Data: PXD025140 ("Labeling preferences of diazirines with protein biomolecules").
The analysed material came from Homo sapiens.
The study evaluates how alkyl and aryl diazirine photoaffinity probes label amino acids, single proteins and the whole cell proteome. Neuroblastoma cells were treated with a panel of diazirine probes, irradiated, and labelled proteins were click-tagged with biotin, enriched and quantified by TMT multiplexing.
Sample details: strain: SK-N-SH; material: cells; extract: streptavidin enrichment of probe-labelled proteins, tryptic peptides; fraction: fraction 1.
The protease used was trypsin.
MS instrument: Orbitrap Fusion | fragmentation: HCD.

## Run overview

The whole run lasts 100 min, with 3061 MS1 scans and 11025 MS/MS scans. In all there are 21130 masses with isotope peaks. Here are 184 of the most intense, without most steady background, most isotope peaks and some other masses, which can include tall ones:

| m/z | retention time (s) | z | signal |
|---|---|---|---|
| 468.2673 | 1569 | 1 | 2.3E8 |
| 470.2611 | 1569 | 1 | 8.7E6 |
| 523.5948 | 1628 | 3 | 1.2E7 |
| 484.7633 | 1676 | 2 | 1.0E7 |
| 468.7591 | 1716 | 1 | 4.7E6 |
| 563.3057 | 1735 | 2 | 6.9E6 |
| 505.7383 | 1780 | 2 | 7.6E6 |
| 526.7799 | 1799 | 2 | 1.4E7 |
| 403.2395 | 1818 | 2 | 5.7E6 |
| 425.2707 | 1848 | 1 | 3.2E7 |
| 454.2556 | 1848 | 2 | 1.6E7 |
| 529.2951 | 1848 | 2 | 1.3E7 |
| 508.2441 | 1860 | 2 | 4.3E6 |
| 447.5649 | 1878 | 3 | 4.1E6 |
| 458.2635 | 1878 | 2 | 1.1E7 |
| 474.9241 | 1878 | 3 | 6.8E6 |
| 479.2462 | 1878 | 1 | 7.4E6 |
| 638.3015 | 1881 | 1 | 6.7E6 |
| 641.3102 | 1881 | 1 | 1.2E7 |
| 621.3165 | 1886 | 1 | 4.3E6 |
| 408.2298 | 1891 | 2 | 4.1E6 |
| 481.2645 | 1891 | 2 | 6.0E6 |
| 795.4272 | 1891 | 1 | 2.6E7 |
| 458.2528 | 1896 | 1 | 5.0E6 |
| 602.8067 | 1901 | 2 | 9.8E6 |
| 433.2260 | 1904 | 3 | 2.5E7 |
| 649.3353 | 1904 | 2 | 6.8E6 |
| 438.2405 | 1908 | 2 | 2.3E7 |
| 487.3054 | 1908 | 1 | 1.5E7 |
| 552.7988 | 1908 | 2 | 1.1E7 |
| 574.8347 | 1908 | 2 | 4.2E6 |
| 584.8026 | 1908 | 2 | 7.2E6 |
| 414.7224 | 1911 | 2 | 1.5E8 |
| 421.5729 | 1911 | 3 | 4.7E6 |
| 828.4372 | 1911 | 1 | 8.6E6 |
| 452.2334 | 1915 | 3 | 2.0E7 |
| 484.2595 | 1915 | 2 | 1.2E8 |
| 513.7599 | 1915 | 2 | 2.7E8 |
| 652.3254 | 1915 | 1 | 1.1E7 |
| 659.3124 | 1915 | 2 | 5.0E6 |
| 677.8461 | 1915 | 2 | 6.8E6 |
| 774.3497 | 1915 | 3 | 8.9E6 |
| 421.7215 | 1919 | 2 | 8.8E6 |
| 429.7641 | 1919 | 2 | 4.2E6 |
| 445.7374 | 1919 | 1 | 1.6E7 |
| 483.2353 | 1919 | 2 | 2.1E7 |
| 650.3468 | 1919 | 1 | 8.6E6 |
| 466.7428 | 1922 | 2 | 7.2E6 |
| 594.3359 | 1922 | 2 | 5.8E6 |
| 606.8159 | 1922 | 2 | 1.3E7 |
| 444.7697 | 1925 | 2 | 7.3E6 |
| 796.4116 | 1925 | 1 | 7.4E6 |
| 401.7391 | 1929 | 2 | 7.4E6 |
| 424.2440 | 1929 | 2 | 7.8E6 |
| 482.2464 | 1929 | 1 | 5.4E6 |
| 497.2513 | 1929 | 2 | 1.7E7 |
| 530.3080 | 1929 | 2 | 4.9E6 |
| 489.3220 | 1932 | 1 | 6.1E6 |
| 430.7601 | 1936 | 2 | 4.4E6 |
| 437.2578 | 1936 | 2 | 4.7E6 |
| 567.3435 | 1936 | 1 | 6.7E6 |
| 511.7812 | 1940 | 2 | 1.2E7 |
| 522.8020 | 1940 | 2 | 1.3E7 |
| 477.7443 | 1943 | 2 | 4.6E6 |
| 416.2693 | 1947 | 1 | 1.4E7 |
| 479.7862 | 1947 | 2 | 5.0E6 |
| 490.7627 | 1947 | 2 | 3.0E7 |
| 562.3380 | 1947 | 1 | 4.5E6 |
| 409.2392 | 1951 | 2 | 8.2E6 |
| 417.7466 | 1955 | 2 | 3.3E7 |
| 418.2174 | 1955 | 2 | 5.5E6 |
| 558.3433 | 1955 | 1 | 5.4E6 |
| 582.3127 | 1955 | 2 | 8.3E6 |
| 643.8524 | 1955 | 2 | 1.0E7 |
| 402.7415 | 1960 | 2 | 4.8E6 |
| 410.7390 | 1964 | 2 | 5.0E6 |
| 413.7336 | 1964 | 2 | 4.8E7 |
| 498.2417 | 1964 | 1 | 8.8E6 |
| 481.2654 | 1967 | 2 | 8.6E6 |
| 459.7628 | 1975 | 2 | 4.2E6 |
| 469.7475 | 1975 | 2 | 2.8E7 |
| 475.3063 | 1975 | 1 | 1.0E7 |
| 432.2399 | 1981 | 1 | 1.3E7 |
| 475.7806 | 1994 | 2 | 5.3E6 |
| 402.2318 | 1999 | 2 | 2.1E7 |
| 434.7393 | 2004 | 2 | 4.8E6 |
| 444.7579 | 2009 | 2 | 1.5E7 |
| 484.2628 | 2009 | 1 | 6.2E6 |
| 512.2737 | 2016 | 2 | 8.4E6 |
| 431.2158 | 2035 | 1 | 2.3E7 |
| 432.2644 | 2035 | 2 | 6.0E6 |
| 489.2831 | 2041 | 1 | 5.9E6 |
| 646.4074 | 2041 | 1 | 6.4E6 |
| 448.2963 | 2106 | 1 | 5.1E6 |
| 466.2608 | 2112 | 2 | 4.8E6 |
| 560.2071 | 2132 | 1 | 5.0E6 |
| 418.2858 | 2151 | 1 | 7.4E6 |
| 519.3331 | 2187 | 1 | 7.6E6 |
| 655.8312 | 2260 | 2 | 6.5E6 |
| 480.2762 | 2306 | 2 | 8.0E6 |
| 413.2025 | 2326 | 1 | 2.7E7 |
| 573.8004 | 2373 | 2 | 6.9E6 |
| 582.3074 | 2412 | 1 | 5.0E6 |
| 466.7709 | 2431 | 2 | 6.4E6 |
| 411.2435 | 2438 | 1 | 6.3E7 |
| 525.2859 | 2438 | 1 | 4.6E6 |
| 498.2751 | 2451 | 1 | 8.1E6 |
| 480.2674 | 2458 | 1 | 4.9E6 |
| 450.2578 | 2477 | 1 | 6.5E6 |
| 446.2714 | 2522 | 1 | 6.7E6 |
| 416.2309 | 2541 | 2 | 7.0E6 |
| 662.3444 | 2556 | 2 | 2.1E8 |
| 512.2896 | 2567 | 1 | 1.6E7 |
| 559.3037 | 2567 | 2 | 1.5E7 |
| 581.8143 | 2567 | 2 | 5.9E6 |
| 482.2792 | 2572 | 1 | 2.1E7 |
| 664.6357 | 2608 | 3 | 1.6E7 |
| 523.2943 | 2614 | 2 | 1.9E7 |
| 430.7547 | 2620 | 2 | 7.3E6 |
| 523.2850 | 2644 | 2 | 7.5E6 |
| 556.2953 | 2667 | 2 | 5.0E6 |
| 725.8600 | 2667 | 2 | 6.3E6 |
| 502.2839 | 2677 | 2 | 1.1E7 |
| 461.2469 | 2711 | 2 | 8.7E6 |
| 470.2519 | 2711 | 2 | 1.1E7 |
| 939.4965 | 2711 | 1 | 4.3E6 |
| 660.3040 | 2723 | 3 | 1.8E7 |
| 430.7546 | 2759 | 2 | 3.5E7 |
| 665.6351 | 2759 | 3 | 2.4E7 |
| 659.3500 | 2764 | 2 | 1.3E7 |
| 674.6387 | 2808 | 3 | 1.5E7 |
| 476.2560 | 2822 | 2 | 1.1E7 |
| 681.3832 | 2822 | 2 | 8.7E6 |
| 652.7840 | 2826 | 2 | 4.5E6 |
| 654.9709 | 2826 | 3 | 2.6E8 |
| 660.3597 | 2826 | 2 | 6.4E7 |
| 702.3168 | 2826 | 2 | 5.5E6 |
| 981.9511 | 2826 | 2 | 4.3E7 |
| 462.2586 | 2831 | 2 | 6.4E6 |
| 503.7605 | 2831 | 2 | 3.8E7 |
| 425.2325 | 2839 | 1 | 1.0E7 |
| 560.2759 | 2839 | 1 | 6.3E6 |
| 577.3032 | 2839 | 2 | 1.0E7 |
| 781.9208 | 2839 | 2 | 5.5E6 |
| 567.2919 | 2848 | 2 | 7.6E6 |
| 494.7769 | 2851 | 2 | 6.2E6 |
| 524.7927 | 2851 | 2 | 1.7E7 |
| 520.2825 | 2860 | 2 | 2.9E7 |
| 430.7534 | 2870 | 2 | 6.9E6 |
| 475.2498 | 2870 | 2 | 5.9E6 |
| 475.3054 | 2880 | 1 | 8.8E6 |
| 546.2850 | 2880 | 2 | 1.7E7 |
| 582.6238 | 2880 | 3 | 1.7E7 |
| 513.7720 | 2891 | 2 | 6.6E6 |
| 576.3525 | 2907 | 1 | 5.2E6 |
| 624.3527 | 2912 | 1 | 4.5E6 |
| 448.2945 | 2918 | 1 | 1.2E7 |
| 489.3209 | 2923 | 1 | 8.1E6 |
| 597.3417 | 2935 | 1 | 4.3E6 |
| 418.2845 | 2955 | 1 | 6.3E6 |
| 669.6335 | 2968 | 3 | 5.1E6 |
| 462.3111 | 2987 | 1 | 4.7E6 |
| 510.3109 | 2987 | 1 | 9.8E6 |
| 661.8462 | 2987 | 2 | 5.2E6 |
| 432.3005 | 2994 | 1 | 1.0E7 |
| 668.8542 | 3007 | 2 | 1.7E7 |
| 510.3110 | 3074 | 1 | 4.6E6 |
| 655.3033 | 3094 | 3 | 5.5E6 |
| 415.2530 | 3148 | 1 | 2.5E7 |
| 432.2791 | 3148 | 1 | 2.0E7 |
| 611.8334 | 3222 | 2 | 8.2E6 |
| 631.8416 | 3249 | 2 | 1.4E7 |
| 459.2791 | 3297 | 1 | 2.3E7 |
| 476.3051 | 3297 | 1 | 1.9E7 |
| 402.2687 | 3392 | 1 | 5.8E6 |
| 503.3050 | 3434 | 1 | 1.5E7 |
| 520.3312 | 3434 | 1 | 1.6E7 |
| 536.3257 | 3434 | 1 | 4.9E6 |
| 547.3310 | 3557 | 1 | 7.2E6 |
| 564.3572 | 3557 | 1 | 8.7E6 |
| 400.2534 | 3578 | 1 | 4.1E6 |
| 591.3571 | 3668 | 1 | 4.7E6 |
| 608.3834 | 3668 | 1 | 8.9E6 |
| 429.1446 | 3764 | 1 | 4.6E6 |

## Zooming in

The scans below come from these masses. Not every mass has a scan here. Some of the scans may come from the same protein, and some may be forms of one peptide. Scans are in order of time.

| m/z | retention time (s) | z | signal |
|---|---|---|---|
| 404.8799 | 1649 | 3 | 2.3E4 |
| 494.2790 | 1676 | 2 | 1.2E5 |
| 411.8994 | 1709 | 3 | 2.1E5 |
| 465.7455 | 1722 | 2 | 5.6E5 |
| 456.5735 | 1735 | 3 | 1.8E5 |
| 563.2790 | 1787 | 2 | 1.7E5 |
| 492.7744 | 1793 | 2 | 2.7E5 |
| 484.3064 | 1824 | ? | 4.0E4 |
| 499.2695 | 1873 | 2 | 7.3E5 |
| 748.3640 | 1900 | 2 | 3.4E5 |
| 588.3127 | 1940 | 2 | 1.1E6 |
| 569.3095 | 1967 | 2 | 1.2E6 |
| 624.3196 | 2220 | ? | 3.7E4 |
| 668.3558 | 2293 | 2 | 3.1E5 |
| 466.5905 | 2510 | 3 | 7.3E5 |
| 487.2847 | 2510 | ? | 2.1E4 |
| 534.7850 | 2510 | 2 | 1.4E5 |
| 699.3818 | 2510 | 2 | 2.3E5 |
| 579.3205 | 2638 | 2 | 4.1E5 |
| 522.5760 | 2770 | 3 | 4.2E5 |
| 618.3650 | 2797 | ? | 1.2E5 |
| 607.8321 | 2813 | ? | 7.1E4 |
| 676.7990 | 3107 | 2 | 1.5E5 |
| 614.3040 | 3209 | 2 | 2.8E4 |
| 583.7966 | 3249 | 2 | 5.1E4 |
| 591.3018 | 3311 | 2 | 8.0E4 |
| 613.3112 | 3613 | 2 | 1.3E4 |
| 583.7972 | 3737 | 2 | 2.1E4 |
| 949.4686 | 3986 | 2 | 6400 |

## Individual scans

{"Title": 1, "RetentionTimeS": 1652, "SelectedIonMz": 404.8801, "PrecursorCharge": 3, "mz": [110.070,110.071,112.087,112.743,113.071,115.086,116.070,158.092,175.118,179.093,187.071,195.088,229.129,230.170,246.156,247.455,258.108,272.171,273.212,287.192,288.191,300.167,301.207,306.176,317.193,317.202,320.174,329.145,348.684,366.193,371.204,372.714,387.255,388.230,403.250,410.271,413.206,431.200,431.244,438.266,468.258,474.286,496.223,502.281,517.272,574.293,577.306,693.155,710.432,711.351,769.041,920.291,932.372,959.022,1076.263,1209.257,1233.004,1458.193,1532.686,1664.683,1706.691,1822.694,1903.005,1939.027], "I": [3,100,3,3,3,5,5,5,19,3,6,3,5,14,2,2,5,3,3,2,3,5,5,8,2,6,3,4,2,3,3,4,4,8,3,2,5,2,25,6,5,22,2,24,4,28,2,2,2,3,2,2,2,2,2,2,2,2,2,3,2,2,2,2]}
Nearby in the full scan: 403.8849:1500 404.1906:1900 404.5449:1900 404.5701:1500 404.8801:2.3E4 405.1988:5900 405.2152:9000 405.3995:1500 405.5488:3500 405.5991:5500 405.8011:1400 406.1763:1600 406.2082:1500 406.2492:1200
Likeliest peptide: [TMT6plex]-SNAHGEAAAR
Confidence in the match: 99%
Labelled peaks:
175.12: y1
246.16: y2
317.19: y3
388.23: y4
517.27: y5
574.29: y6
711.35: y7
317.20: b1
431.24: b2
502.28: b3
320.17: b4++
348.68: b5++
413.21: b6++
158.09: y1-NH3
229.13: y2-NH3
300.17: y3-NH3
371.20: y4-NH3
403.25: a2
474.29: a3
187.07: int. GE
195.09: int. HG
258.11: int. GEA
329.15: int. GEAA
110.07: imm(H)
112.09: imm(R-NH3)
230.17: whole tag

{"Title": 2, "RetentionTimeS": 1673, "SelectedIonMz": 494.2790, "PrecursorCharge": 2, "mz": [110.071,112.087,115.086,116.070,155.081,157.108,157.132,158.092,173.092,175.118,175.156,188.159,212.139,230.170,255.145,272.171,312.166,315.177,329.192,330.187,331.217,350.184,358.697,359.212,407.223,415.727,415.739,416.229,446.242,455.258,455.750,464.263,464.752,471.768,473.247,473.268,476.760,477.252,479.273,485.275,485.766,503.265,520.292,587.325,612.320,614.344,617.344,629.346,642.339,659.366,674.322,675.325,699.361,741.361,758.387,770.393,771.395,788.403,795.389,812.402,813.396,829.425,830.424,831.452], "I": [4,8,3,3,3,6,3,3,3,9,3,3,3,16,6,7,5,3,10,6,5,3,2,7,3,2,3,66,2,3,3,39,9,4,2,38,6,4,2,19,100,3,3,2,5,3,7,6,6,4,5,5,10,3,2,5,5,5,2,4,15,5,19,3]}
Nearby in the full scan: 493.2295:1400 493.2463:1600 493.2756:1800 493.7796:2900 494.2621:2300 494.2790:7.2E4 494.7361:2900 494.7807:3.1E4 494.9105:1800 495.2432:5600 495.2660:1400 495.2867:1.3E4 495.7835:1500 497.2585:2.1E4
Likeliest peptide: [TMT6plex]-EGSRGPR
Confidence in the match: 99%
Labelled peaks:
175.12: y1
272.17: y2
329.19: y3
629.35: y6
315.18: y6++
359.21: b1
416.23: b2
503.27: b3
659.37: b4
330.19: b4++
358.70: b5++
407.22: b6++
157.11: y1-H2O
158.09: y1-NH3
255.15: y2-NH3
312.17: y3-NH3
612.32: y6-NH3
642.34: b4-NH3
699.36: b5-NH3
350.18: b5-NH3++
331.22: a1
485.28: p-H2O++
485.77: p-NH3++
155.08: int. GP
112.09: imm(R-NH3)
230.17: whole tag

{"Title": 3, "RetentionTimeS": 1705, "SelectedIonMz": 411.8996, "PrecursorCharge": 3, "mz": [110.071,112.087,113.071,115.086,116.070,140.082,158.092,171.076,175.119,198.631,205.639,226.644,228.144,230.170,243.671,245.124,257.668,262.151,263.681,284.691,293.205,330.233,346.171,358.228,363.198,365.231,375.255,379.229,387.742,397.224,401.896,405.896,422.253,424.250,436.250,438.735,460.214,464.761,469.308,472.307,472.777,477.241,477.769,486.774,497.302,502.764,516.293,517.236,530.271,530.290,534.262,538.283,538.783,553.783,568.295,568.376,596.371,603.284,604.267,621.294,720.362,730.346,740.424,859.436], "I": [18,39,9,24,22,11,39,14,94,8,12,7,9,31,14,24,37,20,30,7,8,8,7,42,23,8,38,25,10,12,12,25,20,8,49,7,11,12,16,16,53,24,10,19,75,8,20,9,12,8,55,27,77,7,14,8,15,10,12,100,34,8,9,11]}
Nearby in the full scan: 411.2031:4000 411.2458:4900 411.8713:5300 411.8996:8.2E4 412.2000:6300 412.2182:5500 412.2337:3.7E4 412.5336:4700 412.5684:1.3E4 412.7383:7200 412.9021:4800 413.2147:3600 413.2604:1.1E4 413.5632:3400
Likeliest peptide: [TMT6plex]-QRVSGNTSR
Confidence in the match: 99%
Labelled peaks:
175.12: y1
262.15: y2
363.20: y3
477.24: y4
534.26: y5
621.29: y6
720.36: y7
438.74: y8++
358.23: b1
257.67: b2++
379.23: b5++
436.25: b6++
486.77: b7++
530.29: b8++
158.09: y1-NH3
245.12: y2-NH3
346.17: y3-NH3
460.21: y4-NH3
517.24: y5-NH3
603.28: y6-H2O
604.27: y6-NH3
859.44: y8-NH3
497.30: b2-NH3
596.37: b3-NH3
740.42: b5-NH3
477.77: b7-H2O++
330.23: a1
405.90: p-H2O+++
112.09: imm(R-NH3)
230.17: whole tag

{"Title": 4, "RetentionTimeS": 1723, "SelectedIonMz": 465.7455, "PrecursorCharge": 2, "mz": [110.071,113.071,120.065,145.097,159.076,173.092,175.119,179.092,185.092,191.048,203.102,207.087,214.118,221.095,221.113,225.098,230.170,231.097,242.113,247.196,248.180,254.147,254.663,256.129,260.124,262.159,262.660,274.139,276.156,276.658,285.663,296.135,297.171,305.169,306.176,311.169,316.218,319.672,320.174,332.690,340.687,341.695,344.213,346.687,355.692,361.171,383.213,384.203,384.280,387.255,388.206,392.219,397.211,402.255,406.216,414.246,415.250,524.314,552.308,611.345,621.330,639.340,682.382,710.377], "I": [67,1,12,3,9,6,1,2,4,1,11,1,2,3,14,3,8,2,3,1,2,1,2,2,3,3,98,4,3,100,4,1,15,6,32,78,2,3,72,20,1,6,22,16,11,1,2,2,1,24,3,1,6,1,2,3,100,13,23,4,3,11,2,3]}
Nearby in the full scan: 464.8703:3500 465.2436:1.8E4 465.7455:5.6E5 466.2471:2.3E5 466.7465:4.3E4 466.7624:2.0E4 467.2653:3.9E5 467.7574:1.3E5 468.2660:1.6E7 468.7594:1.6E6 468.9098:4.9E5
Likeliest peptide: [TMT6plex]-NAHSATT
Confidence in the match: 99%
Labelled peaks:
120.07: y1
221.11: y2
344.21: b1
415.25: b2
552.31: b3
639.34: b4
320.17: b4++
710.38: b5
355.69: b5++
406.22: b6++
203.10: y2-H2O
274.14: y3-H2O
361.17: y4-H2O
621.33: b4-H2O
311.17: b4-H2O++
346.69: b5-H2O++
397.21: b6-H2O++
316.22: a1
387.26: a2
524.31: a3
611.35: a4
682.38: a5
145.10: int. AT-CO
159.08: int. SA
173.09: int. AT
207.09: int. HS-H2O
225.10: int. HS
242.11: int. SAT-H2O
260.12: int. SAT
296.14: int. AHS
110.07: imm(H)
230.17: whole tag

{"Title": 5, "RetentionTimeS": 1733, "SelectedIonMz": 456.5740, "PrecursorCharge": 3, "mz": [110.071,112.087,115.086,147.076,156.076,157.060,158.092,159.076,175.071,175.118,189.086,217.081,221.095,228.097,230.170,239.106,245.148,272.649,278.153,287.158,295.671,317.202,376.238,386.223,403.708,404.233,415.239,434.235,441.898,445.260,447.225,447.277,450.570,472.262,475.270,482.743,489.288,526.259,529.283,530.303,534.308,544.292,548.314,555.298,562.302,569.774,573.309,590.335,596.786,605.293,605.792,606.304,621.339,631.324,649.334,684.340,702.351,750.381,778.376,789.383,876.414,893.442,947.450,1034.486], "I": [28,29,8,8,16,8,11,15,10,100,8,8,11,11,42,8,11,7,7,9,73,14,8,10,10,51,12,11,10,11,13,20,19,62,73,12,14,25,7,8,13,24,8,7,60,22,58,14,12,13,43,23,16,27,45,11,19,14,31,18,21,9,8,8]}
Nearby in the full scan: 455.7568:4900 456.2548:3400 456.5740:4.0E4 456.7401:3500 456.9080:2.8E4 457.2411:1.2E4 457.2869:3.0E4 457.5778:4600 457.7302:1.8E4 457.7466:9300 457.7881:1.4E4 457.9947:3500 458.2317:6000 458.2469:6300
Likeliest peptide: [TMT6plex]-SSASSETGTRR
Confidence in the match: 99%
Labelled peaks:
175.12: y1
489.29: y4
245.15: y4++
590.34: y5
295.67: y5++
403.71: y7++
893.44: y8
447.23: y8++
482.74: y9++
526.26: y10++
317.20: b1
404.23: b2
475.27: b3
562.30: b4
649.33: b5
778.38: b6
158.09: y1-NH3
415.24: y3-NH3
472.26: y4-NH3
573.31: y5-NH3
287.16: y5-NH3++
702.35: y6-NH3
789.38: y7-NH3
876.41: y8-NH3
947.45: y9-NH3
1034.49: y10-NH3
386.22: b2-H2O
544.29: b4-H2O
631.32: b5-H2O
376.24: a2
447.28: a3
534.31: a4
621.34: a5
750.38: a6
450.57: p-H2O+++
147.08: int. SS-CO
157.06: int. SS-H2O
159.08: int. SA
175.07: int. SS
189.09: int. SE-CO
217.08: int. SE
112.09: imm(R-NH3)
230.17: whole tag

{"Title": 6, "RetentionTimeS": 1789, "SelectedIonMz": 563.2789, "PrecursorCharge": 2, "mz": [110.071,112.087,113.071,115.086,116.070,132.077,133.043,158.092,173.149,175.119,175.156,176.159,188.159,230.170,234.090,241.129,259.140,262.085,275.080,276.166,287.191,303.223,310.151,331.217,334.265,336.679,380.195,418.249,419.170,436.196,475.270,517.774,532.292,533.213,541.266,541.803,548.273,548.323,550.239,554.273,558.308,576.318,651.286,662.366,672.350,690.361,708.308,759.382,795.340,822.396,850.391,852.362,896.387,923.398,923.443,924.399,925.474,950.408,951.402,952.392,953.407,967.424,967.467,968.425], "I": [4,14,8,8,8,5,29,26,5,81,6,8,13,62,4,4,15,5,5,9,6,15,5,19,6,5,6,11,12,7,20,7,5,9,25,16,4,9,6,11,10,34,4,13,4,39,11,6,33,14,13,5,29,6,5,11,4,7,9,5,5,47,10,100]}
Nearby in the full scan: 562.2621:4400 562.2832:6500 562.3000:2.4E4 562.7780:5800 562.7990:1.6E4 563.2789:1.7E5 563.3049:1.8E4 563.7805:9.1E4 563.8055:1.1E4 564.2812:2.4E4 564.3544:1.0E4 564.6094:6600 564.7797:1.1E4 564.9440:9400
Likeliest peptide: [TMT6plex]-TSGTNC[Carbamidomethyl]TR
Confidence in the match: 99%
Labelled peaks:
175.12: y1
276.17: y2
436.20: y3
550.24: y4
651.29: y5
708.31: y6
795.34: y7
331.22: b1
418.25: b2
475.27: b3
576.32: b4
690.36: b5
850.39: b6
158.09: y1-NH3
259.14: y2-NH3
419.17: y3-NH3
533.21: y4-NH3
558.31: b4-H2O
672.35: b5-H2O
303.22: a1
548.32: a4
662.37: a5
822.40: a6
554.27: p-H2O++
234.09: int. C[Carbamidomethyl]T-CO
262.09: int. C[Carbamidomethyl]T
275.08: int. NC[Carbamidomethyl]
112.09: imm(R-NH3)
133.04: imm(C(cam))
230.17: whole tag

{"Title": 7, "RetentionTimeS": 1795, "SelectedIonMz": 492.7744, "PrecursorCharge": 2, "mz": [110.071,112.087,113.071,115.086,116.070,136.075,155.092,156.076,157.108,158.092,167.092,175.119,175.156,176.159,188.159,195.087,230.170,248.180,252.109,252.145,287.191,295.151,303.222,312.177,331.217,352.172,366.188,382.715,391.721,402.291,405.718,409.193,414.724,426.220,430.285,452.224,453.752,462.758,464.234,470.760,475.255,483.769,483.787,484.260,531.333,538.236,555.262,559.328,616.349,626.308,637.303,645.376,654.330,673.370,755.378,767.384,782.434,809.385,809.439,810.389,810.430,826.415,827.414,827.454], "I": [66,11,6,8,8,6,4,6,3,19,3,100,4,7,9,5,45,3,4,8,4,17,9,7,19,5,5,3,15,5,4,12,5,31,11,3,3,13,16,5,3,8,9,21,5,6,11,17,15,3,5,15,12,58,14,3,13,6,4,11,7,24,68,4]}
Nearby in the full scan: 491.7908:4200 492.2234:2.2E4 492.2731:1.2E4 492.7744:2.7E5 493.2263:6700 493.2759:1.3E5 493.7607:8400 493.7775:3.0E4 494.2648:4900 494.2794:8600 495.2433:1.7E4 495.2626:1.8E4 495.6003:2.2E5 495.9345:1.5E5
Likeliest peptide: [TMT6plex]-TVEGGHR
Confidence in the match: 99%
Labelled peaks:
175.12: y1
312.18: y2
426.22: y4
555.26: y5
654.33: y6
331.22: b1
430.29: b2
559.33: b3
616.35: b4
673.37: b5
810.43: b6
405.72: b6++
157.11: y1-H2O
158.09: y1-NH3
295.15: y2-NH3
352.17: y3-NH3
409.19: y4-NH3
538.24: y5-NH3
637.30: y6-NH3
303.22: a1
402.29: a2
531.33: a3
645.38: a5
782.43: a6
483.77: p-H2O++
484.26: p-NH3++
167.09: int. GH-CO
195.09: int. GH
252.11: int. GGH
110.07: imm(H)
112.09: imm(R-NH3)
230.17: whole tag

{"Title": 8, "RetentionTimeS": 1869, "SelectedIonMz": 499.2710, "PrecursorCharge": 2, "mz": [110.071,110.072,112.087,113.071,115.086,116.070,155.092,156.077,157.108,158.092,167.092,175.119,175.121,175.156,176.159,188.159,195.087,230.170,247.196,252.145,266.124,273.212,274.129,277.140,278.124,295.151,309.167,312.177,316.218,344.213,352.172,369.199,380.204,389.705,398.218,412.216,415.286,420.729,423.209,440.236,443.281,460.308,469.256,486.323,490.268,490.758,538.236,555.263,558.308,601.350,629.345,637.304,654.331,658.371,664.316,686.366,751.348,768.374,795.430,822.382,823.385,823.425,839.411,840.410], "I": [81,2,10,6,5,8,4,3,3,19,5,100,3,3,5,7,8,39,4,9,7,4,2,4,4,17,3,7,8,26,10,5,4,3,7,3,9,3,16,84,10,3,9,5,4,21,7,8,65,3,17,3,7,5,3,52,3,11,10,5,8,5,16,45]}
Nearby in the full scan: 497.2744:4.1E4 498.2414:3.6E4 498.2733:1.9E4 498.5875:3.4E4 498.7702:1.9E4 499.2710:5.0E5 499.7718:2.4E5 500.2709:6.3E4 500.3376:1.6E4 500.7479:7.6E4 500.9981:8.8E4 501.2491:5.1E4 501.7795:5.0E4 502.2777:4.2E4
Likeliest peptide: [TMT6plex]-NVDAGHR
Confidence in the match: 99%
Labelled peaks:
175.12: y1
312.18: y2
369.20: y3
440.24: y4
555.26: y5
654.33: y6
344.21: b1
443.28: b2
558.31: b3
629.35: b4
686.37: b5
823.43: b6
412.22: b6++
157.11: y1-H2O
158.09: y1-NH3
295.15: y2-NH3
352.17: y3-NH3
423.21: y4-NH3
538.24: y5-NH3
637.30: y6-NH3
316.22: a1
415.29: a2
601.35: a4
658.37: a5
795.43: a6
490.27: p-H2O++
490.76: p-NH3++
167.09: int. GH-CO
195.09: int. GH
266.12: int. AGH
110.07: imm(H)
112.09: imm(R-NH3)
230.17: whole tag

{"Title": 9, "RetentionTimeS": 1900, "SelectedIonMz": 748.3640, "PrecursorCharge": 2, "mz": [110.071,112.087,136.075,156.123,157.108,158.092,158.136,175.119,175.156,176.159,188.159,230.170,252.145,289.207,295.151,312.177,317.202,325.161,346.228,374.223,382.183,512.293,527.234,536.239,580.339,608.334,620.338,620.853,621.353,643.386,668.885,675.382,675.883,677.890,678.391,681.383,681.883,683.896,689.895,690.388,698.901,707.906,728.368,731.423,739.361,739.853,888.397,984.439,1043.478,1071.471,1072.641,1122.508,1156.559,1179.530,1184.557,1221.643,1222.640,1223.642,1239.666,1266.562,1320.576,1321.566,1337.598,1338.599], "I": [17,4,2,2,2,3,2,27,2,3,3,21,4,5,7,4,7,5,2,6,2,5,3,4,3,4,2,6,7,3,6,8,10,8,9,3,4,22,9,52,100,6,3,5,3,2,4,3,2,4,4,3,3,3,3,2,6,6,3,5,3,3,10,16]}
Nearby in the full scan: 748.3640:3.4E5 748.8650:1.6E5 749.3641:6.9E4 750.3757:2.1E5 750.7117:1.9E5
Likeliest peptide: [TMT6plex]-SGPHC[Carbamidomethyl]SESIHR
Confidence in the match: 99%
Labelled peaks:
175.12: y1
312.18: y2
512.29: y4
728.37: y6
888.40: y7
1122.51: y9
1179.53: y10
317.20: b1
374.22: b2
608.33: b4
984.44: b7
1071.47: b8
536.24: b8++
1184.56: b9
157.11: y1-H2O
158.09: y1-NH3
295.15: y2-NH3
527.23: b8-H2O++
289.21: a1
346.23: a2
580.34: a4
1043.48: a8
1156.56: a9
739.36: p-H2O++
739.85: p-NH3++
110.07: imm(H)
112.09: imm(R-NH3)
230.17: whole tag

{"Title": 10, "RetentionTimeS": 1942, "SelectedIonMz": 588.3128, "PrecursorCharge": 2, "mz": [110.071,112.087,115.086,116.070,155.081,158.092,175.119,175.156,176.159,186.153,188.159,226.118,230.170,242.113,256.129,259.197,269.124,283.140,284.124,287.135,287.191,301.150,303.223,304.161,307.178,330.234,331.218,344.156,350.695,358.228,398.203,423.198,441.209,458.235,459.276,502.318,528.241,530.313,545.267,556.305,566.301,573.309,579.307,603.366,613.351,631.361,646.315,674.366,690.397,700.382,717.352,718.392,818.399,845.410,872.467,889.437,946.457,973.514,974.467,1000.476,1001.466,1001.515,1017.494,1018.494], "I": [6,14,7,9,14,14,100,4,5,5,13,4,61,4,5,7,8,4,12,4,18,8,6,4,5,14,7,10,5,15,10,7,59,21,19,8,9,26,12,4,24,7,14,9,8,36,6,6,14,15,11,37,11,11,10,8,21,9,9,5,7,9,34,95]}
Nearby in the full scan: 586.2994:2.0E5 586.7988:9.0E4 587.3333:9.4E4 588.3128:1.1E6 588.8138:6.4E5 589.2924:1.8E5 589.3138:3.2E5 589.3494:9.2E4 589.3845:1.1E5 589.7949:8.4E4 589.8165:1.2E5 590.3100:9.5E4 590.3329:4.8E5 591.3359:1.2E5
Likeliest peptide: [TMT6plex]-GATATSPGER
Confidence in the match: 99%
Labelled peaks:
175.12: y1
304.16: y2
458.24: y4
545.27: y5
646.32: y6
717.35: y7
818.40: y8
889.44: y9
287.19: b1
358.23: b2
459.28: b3
530.31: b4
631.36: b5
718.39: b6
872.47: b8
1001.52: b9
158.09: y1-NH3
287.14: y2-NH3
344.16: y3-NH3
441.21: y4-NH3
528.24: y5-NH3
613.35: b5-H2O
700.38: b6-H2O
259.20: a1
330.23: a2
502.32: a4
603.37: a5
690.40: a6
973.51: a9
579.31: p-H2O++
155.08: int. PG
242.11: int. SPG
284.12: int. PGE
112.09: imm(R-NH3)
230.17: whole tag

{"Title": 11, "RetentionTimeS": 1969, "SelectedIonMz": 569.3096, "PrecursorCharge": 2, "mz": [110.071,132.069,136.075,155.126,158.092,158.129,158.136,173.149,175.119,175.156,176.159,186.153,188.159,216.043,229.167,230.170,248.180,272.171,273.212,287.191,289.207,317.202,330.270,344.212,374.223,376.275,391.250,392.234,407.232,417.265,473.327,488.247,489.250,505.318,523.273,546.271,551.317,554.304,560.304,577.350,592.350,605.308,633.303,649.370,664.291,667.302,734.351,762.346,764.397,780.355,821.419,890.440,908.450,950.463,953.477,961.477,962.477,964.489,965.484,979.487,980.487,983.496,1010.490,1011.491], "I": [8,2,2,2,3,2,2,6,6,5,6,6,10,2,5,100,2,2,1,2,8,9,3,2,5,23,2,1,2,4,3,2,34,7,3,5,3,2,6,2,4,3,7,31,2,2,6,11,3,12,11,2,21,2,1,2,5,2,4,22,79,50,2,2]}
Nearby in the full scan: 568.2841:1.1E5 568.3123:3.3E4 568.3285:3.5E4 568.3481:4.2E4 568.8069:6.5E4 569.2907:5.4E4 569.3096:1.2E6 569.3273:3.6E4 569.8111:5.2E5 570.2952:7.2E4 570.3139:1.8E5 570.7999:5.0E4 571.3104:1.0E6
Likeliest peptide: [TMT6plex]-SGDGSEK[TMT6plex]
Confidence in the match: 99%
Labelled peaks:
376.28: y1
505.32: y2
592.35: y3
649.37: y4
764.40: y5
821.42: y6
317.20: b1
374.22: b2
489.25: b3
546.27: b4
633.30: b5
762.35: b6
289.21: a1
605.31: a5
734.35: a6
560.30: p-H2O++
230.17: whole tag

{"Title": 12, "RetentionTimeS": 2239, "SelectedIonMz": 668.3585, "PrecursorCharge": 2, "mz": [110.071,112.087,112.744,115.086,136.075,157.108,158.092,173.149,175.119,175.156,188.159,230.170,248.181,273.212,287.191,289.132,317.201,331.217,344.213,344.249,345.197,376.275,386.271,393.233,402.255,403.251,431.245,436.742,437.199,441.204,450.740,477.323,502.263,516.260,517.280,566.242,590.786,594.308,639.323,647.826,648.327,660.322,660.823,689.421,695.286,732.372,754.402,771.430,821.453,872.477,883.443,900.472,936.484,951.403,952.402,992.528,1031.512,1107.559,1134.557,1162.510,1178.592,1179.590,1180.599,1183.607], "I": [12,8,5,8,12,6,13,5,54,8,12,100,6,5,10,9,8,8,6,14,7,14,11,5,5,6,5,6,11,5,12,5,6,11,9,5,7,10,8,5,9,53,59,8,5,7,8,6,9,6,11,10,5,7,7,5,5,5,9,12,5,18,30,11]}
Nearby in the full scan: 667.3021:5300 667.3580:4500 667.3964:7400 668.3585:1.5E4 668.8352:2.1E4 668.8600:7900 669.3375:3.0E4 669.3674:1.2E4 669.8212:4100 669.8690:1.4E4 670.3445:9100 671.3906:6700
Likeliest peptide: not identified

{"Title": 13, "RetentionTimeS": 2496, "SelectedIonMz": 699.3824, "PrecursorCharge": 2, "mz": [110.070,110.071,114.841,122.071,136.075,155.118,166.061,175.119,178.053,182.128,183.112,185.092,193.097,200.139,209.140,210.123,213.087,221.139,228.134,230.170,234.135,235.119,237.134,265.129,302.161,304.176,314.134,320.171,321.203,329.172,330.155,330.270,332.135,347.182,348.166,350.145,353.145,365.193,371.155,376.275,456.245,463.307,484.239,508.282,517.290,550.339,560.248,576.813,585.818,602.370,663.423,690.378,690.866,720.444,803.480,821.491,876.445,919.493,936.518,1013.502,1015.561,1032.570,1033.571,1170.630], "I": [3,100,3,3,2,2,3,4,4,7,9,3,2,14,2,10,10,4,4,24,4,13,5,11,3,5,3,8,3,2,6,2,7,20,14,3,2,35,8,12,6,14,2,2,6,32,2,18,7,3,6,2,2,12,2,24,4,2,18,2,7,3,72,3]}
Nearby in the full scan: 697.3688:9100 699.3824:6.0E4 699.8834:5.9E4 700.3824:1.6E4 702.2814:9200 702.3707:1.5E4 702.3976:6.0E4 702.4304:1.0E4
Likeliest peptide: QVHPDTGISSK[TMT6plex]
Confidence in the match: 99%
Labelled peaks:
376.28: y1
463.31: y2
550.34: y3
663.42: y4
720.44: y5
821.49: y6
936.52: y7
1033.57: y8
517.29: y8++
1170.63: y9
585.82: y9++
228.13: b2
365.19: b3
803.48: y6-H2O
919.49: y7-NH3
1015.56: y8-H2O
508.28: y8-H2O++
576.81: y9-H2O++
210.12: b2-H2O
347.18: b3-H2O
348.17: b3-NH3
560.25: b5-NH3
200.14: a2
690.38: p-H2O++
690.87: p-NH3++
185.09: int. PD-CO
209.14: int. VH-CO
213.09: int. PD
235.12: int. HP
237.13: int. VH
314.13: int. PDT
350.15: int. HPD
371.16: int. PDTG
484.24: int. PDTGI
110.07: imm(H)
230.17: whole tag

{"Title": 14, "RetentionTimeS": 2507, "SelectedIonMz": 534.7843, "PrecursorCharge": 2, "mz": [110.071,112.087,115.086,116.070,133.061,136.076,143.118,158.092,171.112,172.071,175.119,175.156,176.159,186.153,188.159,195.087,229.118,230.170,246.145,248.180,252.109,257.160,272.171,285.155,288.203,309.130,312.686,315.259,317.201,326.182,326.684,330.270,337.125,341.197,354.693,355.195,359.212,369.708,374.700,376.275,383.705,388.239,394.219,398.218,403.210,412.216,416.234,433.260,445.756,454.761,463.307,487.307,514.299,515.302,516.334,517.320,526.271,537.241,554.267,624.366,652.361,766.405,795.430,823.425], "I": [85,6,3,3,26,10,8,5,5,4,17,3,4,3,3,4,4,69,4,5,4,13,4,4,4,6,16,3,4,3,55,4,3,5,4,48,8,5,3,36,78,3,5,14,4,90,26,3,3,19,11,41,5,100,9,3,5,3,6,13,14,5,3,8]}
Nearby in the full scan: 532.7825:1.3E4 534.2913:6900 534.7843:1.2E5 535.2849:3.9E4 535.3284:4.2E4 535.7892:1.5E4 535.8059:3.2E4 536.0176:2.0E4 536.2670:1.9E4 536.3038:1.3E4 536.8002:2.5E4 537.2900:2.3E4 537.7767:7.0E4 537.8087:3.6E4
Likeliest peptide: [TMT6plex]-EGVHGGGLN
Confidence in the match: 99%
Labelled peaks:
133.06: y1
246.15: y2
554.27: y6
359.21: b1
416.23: b2
515.30: b3
652.36: b4
326.68: b4++
355.20: b5++
766.41: b6
383.71: b6++
823.43: b7
412.22: b7++
229.12: y2-NH3
285.16: y3-H2O
537.24: y6-NH3
374.70: b6-H2O++
403.21: b7-H2O++
388.24: a2
487.31: a3
624.37: a4
795.43: a7
526.27: p-NH3++
143.12: int. GL-CO
171.11: int. GL
172.07: int. GGG
195.09: int. HG
252.11: int. HGG
309.13: int. HGGG
110.07: imm(H)
230.17: whole tag

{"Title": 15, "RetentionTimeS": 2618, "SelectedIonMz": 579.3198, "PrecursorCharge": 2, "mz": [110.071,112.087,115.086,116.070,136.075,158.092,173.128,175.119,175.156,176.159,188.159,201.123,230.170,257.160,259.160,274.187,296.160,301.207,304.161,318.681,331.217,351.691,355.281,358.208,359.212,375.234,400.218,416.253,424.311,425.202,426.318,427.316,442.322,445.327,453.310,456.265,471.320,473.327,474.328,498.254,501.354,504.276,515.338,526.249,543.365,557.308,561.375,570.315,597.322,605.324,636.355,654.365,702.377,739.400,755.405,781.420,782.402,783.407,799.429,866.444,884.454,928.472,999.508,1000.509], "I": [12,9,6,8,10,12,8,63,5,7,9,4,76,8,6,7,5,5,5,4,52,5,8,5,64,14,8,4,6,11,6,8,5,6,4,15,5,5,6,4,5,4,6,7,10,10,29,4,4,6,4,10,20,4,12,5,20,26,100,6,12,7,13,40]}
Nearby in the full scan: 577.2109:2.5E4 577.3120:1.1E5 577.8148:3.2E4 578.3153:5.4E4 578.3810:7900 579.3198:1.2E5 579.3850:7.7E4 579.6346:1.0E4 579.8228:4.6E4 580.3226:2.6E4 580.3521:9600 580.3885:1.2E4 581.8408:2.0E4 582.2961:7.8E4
Likeliest peptide: [TMT6plex]-EPPTETVR
Confidence in the match: 99%
Labelled peaks:
175.12: y1
274.19: y2
375.23: y3
504.28: y4
605.32: y5
702.38: y6
351.69: y6++
799.43: y7
400.22: y7++
359.21: b1
456.27: b2
654.37: b4
783.41: b5
884.45: b6
158.09: y1-NH3
257.16: y2-NH3
358.21: y3-NH3
781.42: y7-H2O
782.40: y7-NH3
636.36: b4-H2O
866.44: b6-H2O
331.22: a1
755.41: a5
570.32: p-H2O++
173.13: int. TV-CO
201.12: int. TV
296.16: int. PPT
425.20: int. PPTE
526.25: int. PPTET
112.09: imm(R-NH3)
230.17: whole tag

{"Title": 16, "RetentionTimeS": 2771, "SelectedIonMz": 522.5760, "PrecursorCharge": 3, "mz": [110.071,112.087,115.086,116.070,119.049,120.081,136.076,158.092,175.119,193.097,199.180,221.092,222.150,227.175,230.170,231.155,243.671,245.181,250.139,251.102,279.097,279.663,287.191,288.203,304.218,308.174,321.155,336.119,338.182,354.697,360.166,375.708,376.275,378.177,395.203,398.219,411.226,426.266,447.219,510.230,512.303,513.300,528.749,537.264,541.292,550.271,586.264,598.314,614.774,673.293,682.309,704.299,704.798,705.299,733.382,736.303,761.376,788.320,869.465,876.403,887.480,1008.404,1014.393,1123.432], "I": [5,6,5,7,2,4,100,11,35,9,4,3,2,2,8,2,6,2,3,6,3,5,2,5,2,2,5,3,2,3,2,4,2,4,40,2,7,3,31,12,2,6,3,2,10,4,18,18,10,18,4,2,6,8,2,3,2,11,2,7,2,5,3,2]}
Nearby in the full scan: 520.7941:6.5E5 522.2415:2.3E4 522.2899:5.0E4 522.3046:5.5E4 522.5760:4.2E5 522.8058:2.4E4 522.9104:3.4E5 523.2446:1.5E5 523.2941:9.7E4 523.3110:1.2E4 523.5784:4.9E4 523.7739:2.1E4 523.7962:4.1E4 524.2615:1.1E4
Likeliest peptide: [TMT6plex]-GRDGYDYDGYR
Confidence in the match: 99%
Labelled peaks:
175.12: y1
338.18: y2
395.20: y3
510.23: y4
673.29: y5
788.32: y6
1008.40: y8
1123.43: y9
287.19: b1
222.15: b2++
279.66: b3++
308.17: b4++
447.22: b6++
528.75: b7++
586.26: b8++
614.77: b9++
158.09: y1-NH3
321.16: y2-NH3
378.18: y3-NH3
426.27: b2-NH3
541.29: b3-NH3
598.31: b4-NH3
761.38: b5-NH3
876.40: b6-NH3
193.10: int. GY-CO
221.09: int. GY
251.10: int. YD-CO
279.10: int. YD
336.12: int. DGY
112.09: imm(R-NH3)
136.08: imm(Y)
230.17: whole tag

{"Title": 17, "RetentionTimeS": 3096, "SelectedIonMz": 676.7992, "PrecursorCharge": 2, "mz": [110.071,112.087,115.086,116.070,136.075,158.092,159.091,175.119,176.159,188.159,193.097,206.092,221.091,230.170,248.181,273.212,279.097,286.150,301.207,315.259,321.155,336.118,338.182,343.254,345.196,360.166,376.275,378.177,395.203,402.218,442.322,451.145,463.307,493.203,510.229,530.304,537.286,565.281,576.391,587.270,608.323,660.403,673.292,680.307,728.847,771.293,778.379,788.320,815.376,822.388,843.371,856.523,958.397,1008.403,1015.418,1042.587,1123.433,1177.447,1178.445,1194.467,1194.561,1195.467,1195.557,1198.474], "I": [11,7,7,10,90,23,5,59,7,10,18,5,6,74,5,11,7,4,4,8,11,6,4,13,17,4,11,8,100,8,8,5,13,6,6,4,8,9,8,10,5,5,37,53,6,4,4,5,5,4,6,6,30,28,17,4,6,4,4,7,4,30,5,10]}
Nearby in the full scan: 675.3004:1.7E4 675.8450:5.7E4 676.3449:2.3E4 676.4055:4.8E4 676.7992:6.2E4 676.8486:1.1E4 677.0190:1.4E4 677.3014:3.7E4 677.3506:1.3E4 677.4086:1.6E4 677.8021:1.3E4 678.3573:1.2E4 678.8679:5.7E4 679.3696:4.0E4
Compared with scan 16, this peptide measures about 213.12 Da lighter. Shared peaks include that scan's y1, y2, y3, y4, y5, y6 and y8.
Likeliest peptide: [TMT6plex]-DGYDYDGYR
Confidence in the match: 99%
Labelled peaks:
175.12: y1
338.18: y2
395.20: y3
510.23: y4
673.29: y5
788.32: y6
1008.40: y8
345.20: b1
402.22: b2
565.28: b3
680.31: b4
843.37: b5
958.40: b6
1015.42: b7
158.09: y1-NH3
321.16: y2-NH3
378.18: y3-NH3
493.20: y4-NH3
771.29: y6-NH3
537.29: a3
815.38: a5
193.10: int. GY-CO
221.09: int. GY
279.10: int. YD
336.12: int. GYD
451.15: int. DYDG
112.09: imm(R-NH3)
136.08: imm(Y)
230.17: whole tag

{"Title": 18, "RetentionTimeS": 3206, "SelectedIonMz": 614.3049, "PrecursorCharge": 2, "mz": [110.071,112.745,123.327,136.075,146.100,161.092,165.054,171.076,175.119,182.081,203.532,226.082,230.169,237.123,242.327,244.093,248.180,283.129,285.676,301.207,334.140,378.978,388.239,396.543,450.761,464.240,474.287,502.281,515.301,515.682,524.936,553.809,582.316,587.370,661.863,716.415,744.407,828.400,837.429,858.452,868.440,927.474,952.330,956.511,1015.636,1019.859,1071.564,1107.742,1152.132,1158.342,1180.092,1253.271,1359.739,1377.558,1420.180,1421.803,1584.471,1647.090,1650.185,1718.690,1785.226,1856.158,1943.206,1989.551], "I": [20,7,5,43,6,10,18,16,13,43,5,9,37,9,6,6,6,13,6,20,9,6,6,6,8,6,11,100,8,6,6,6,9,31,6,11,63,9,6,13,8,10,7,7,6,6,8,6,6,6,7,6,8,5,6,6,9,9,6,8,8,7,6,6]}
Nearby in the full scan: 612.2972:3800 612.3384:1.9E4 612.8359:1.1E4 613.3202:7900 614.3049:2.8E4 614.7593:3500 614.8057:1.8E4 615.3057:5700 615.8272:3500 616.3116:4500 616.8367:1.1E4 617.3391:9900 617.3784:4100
Likeliest peptide: [TMT6plex]-ASNLENSTY
Confidence in the match: 99%
Labelled peaks:
182.08: y1
283.13: y2
301.21: b1
388.24: b2
502.28: b3
744.41: b5
858.45: b6
927.47: b7-H2O
474.29: a3
716.42: a5
226.08: int. EN-H2O
244.09: int. EN
136.08: imm(Y)
230.17: whole tag

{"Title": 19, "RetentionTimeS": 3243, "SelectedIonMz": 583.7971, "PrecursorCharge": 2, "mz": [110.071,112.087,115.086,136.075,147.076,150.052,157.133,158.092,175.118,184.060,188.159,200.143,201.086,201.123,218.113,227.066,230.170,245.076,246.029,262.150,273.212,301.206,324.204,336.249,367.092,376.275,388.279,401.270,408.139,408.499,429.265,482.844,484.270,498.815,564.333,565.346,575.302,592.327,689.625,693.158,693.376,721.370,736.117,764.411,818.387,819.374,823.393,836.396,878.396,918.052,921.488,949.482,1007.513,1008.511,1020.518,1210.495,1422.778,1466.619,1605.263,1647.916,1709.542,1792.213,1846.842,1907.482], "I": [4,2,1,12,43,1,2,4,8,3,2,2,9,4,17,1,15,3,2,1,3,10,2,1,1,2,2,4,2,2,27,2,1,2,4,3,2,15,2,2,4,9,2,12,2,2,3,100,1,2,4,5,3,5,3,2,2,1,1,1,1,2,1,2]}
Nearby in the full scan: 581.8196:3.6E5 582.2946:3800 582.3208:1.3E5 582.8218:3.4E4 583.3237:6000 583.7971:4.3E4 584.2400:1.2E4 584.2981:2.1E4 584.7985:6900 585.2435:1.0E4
Likeliest peptide: [TMT6plex]-AQYEDIAQ
Confidence in the match: 99%
Labelled peaks:
147.08: y1
218.11: y2
301.21: b1
429.27: b2
592.33: b3
721.37: b4
836.40: b5
949.48: b6
1020.52: b7
201.09: y2-NH3
818.39: b5-H2O
819.37: b5-NH3
273.21: a1
401.27: a2
564.33: a3
693.38: a4
921.49: a6
227.07: int. ED-H2O
245.08: int. ED
408.14: int. YED
136.08: imm(Y)
230.17: whole tag
565.35: a3 isotope

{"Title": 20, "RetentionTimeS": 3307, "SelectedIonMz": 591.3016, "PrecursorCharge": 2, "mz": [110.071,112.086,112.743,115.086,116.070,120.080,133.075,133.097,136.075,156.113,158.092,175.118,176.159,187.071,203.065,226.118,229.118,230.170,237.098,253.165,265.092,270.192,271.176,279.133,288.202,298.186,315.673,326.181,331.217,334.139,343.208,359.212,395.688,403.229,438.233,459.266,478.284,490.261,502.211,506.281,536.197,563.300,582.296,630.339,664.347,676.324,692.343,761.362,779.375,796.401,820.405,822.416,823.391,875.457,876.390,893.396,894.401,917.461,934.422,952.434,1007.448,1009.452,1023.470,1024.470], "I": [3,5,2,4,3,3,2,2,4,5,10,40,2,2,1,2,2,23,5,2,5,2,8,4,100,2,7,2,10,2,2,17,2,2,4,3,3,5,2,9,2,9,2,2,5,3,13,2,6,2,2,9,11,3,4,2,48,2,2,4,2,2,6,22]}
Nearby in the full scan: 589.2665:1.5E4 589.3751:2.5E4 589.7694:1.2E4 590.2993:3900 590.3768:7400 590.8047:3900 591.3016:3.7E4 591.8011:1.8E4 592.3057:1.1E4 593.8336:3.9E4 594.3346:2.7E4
Likeliest peptide: [TMT6plex]-EFGESDLR
Confidence in the match: 99%
Labelled peaks:
175.12: y1
288.20: y2
403.23: y3
490.26: y4
676.32: y6
823.39: y7
359.21: b1
506.28: b2
563.30: b3
692.34: b4
779.38: b5
894.40: b6
158.09: y1-NH3
270.19: y2-H2O
271.18: y2-NH3
761.36: b5-H2O
876.39: b6-H2O
331.22: a1
478.28: a2
664.35: a4
582.30: p-H2O++
187.07: int. GE
203.07: int. SD
229.12: int. DL
334.14: int. FGE
112.09: imm(R-NH3)
120.08: imm(F)
230.17: whole tag

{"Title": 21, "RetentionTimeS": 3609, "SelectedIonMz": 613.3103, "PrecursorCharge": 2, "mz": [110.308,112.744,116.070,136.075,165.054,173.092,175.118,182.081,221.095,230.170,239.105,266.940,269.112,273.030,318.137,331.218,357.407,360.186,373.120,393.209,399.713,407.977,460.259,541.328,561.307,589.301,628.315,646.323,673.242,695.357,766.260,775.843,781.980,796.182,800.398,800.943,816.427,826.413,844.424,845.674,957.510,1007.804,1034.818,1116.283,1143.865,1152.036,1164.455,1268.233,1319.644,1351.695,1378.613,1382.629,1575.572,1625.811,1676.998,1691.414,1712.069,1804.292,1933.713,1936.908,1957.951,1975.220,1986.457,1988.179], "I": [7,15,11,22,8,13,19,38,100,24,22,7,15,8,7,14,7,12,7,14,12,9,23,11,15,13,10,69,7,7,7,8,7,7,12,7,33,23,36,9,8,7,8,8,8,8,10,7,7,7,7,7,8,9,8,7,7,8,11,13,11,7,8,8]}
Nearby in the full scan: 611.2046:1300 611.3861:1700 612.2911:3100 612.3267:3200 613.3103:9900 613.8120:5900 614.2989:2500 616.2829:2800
Likeliest peptide: [TMT6plex]-TEEGPTLSY
Confidence in the match: 99%
Labelled peaks:
182.08: y1
269.11: y2
331.22: b1
460.26: b2
589.30: b3
646.32: b4
844.42: b6
957.51: b7
628.32: b4-H2O
826.41: b6-H2O
561.31: a3
816.43: a6
136.08: imm(Y)
230.17: whole tag

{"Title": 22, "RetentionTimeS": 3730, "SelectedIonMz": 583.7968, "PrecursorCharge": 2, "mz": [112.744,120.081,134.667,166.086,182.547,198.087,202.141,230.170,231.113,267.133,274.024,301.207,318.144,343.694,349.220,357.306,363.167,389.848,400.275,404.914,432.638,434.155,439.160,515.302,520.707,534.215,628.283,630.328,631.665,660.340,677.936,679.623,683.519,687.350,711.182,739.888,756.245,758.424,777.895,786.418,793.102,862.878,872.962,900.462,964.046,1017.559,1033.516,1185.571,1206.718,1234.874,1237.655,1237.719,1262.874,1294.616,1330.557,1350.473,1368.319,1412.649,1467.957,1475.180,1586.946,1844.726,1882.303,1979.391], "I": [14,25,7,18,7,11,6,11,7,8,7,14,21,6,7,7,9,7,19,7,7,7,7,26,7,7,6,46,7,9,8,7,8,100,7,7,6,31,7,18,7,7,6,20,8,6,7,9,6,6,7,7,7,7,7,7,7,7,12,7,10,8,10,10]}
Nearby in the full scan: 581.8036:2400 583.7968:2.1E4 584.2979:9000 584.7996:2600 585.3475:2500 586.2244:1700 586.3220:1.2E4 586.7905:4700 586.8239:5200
Likeliest peptide: [TMT6plex]-AVDDGVNTF
Confidence in the match: 99%
Labelled peaks:
166.09: y1
267.13: y2
301.21: b1
400.28: b2
515.30: b3
630.33: b4
687.35: b5
786.42: b6
900.46: b7
363.17: y3-H2O
758.42: a6
120.08: imm(F)
230.17: whole tag

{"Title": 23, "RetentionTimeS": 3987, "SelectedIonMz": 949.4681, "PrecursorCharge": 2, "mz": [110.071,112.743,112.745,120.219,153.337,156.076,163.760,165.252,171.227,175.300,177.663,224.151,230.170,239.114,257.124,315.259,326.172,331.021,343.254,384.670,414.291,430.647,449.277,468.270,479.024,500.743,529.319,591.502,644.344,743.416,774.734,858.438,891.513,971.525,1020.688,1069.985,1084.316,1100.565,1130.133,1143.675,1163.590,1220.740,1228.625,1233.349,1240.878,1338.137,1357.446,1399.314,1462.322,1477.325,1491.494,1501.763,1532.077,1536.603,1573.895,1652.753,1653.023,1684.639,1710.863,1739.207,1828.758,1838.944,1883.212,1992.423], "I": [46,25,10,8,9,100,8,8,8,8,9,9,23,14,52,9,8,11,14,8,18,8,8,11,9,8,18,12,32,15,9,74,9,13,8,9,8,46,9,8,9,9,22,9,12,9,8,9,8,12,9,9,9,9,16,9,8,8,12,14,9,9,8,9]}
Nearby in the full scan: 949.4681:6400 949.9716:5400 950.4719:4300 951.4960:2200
Likeliest peptide: [TMT6plex]-LADDVDLEQVANETH
Confidence in the match: 99%
Labelled peaks:
156.08: y1
257.12: y2
343.25: b1
414.29: b2
529.32: b3
644.34: b4
743.42: b5
858.44: b6
971.53: b7
1100.57: b8
1228.63: b9
239.11: y2-H2O
315.26: a1
110.07: imm(H)
230.17: whole tag

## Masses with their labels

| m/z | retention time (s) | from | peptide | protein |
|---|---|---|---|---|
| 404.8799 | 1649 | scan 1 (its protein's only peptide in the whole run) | [TMT6plex]-SNAHGEAAAR | SYNE2 (rests on one peptide) |
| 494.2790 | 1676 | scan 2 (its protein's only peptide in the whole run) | [TMT6plex]-EGSRGPR | DDX21 (rests on one peptide) |
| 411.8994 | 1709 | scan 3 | [TMT6plex]-QRVSGNTSR | HNRNPC |
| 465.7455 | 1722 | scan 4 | [TMT6plex]-NAHSATT | Streptavidin (P22629) of Streptomyces avidinii, a contaminant |
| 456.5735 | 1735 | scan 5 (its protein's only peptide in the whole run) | [TMT6plex]-SSASSETGTRR | SAFB (rests on one peptide) |
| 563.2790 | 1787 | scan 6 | [TMT6plex]-TSGTNC[Carbamidomethyl]TR | VDAC2 |
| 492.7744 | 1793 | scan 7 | [TMT6plex]-TVEGGHR | PHB2 |
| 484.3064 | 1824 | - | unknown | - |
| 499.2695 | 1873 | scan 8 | [TMT6plex]-NVDAGHR | PHB1 |
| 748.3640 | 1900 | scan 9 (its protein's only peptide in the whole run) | [TMT6plex]-SGPHC[Carbamidomethyl]SESIHR | PRCP (rests on one peptide) |
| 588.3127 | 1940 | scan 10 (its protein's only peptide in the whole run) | [TMT6plex]-GATATSPGER | SLC35B2 (rests on one peptide) |
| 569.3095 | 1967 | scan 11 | [TMT6plex]-SGDGSEK[TMT6plex] | SCAF1 |
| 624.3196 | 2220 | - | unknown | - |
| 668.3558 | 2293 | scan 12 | unknown | - |
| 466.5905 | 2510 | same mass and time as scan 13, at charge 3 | QVHPDTGISSK[TMT6plex] | H2BC13 (or a close relative) |
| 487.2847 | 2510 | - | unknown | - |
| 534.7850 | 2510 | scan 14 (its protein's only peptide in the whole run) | [TMT6plex]-EGVHGGGLN | PFN2 (rests on one peptide) |
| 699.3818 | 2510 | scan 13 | QVHPDTGISSK[TMT6plex] | H2BC13 (or a close relative) |
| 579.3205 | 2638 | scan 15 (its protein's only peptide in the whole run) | [TMT6plex]-EPPTETVR | A2M of Bos taurus, a contaminant (rests on one peptide) |
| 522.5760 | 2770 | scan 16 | [TMT6plex]-GRDGYDYDGYR | SRSF1 |
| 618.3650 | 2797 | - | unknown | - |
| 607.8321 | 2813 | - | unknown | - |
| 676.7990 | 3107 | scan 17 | [TMT6plex]-DGYDYDGYR | SRSF1 |
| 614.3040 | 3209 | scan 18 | [TMT6plex]-ASNLENSTY | COPA |
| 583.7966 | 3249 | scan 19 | [TMT6plex]-AQYEDIAQ | KRT1 (or a close relative), a contaminant |
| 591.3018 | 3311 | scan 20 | [TMT6plex]-EFGESDLR | DYNC1H1 |
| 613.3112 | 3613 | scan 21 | [TMT6plex]-TEEGPTLSY | MATR3 |
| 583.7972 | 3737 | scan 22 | [TMT6plex]-AVDDGVNTF | CCT8 |
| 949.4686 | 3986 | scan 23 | [TMT6plex]-LADDVDLEQVANETH | VCP |

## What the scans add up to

- Scans 16 and 17: 2 peptides of Serine/arginine-rich splicing factor 1 (SRSF1, Q07955). These scans cover residues 73-83 of its 248 residues.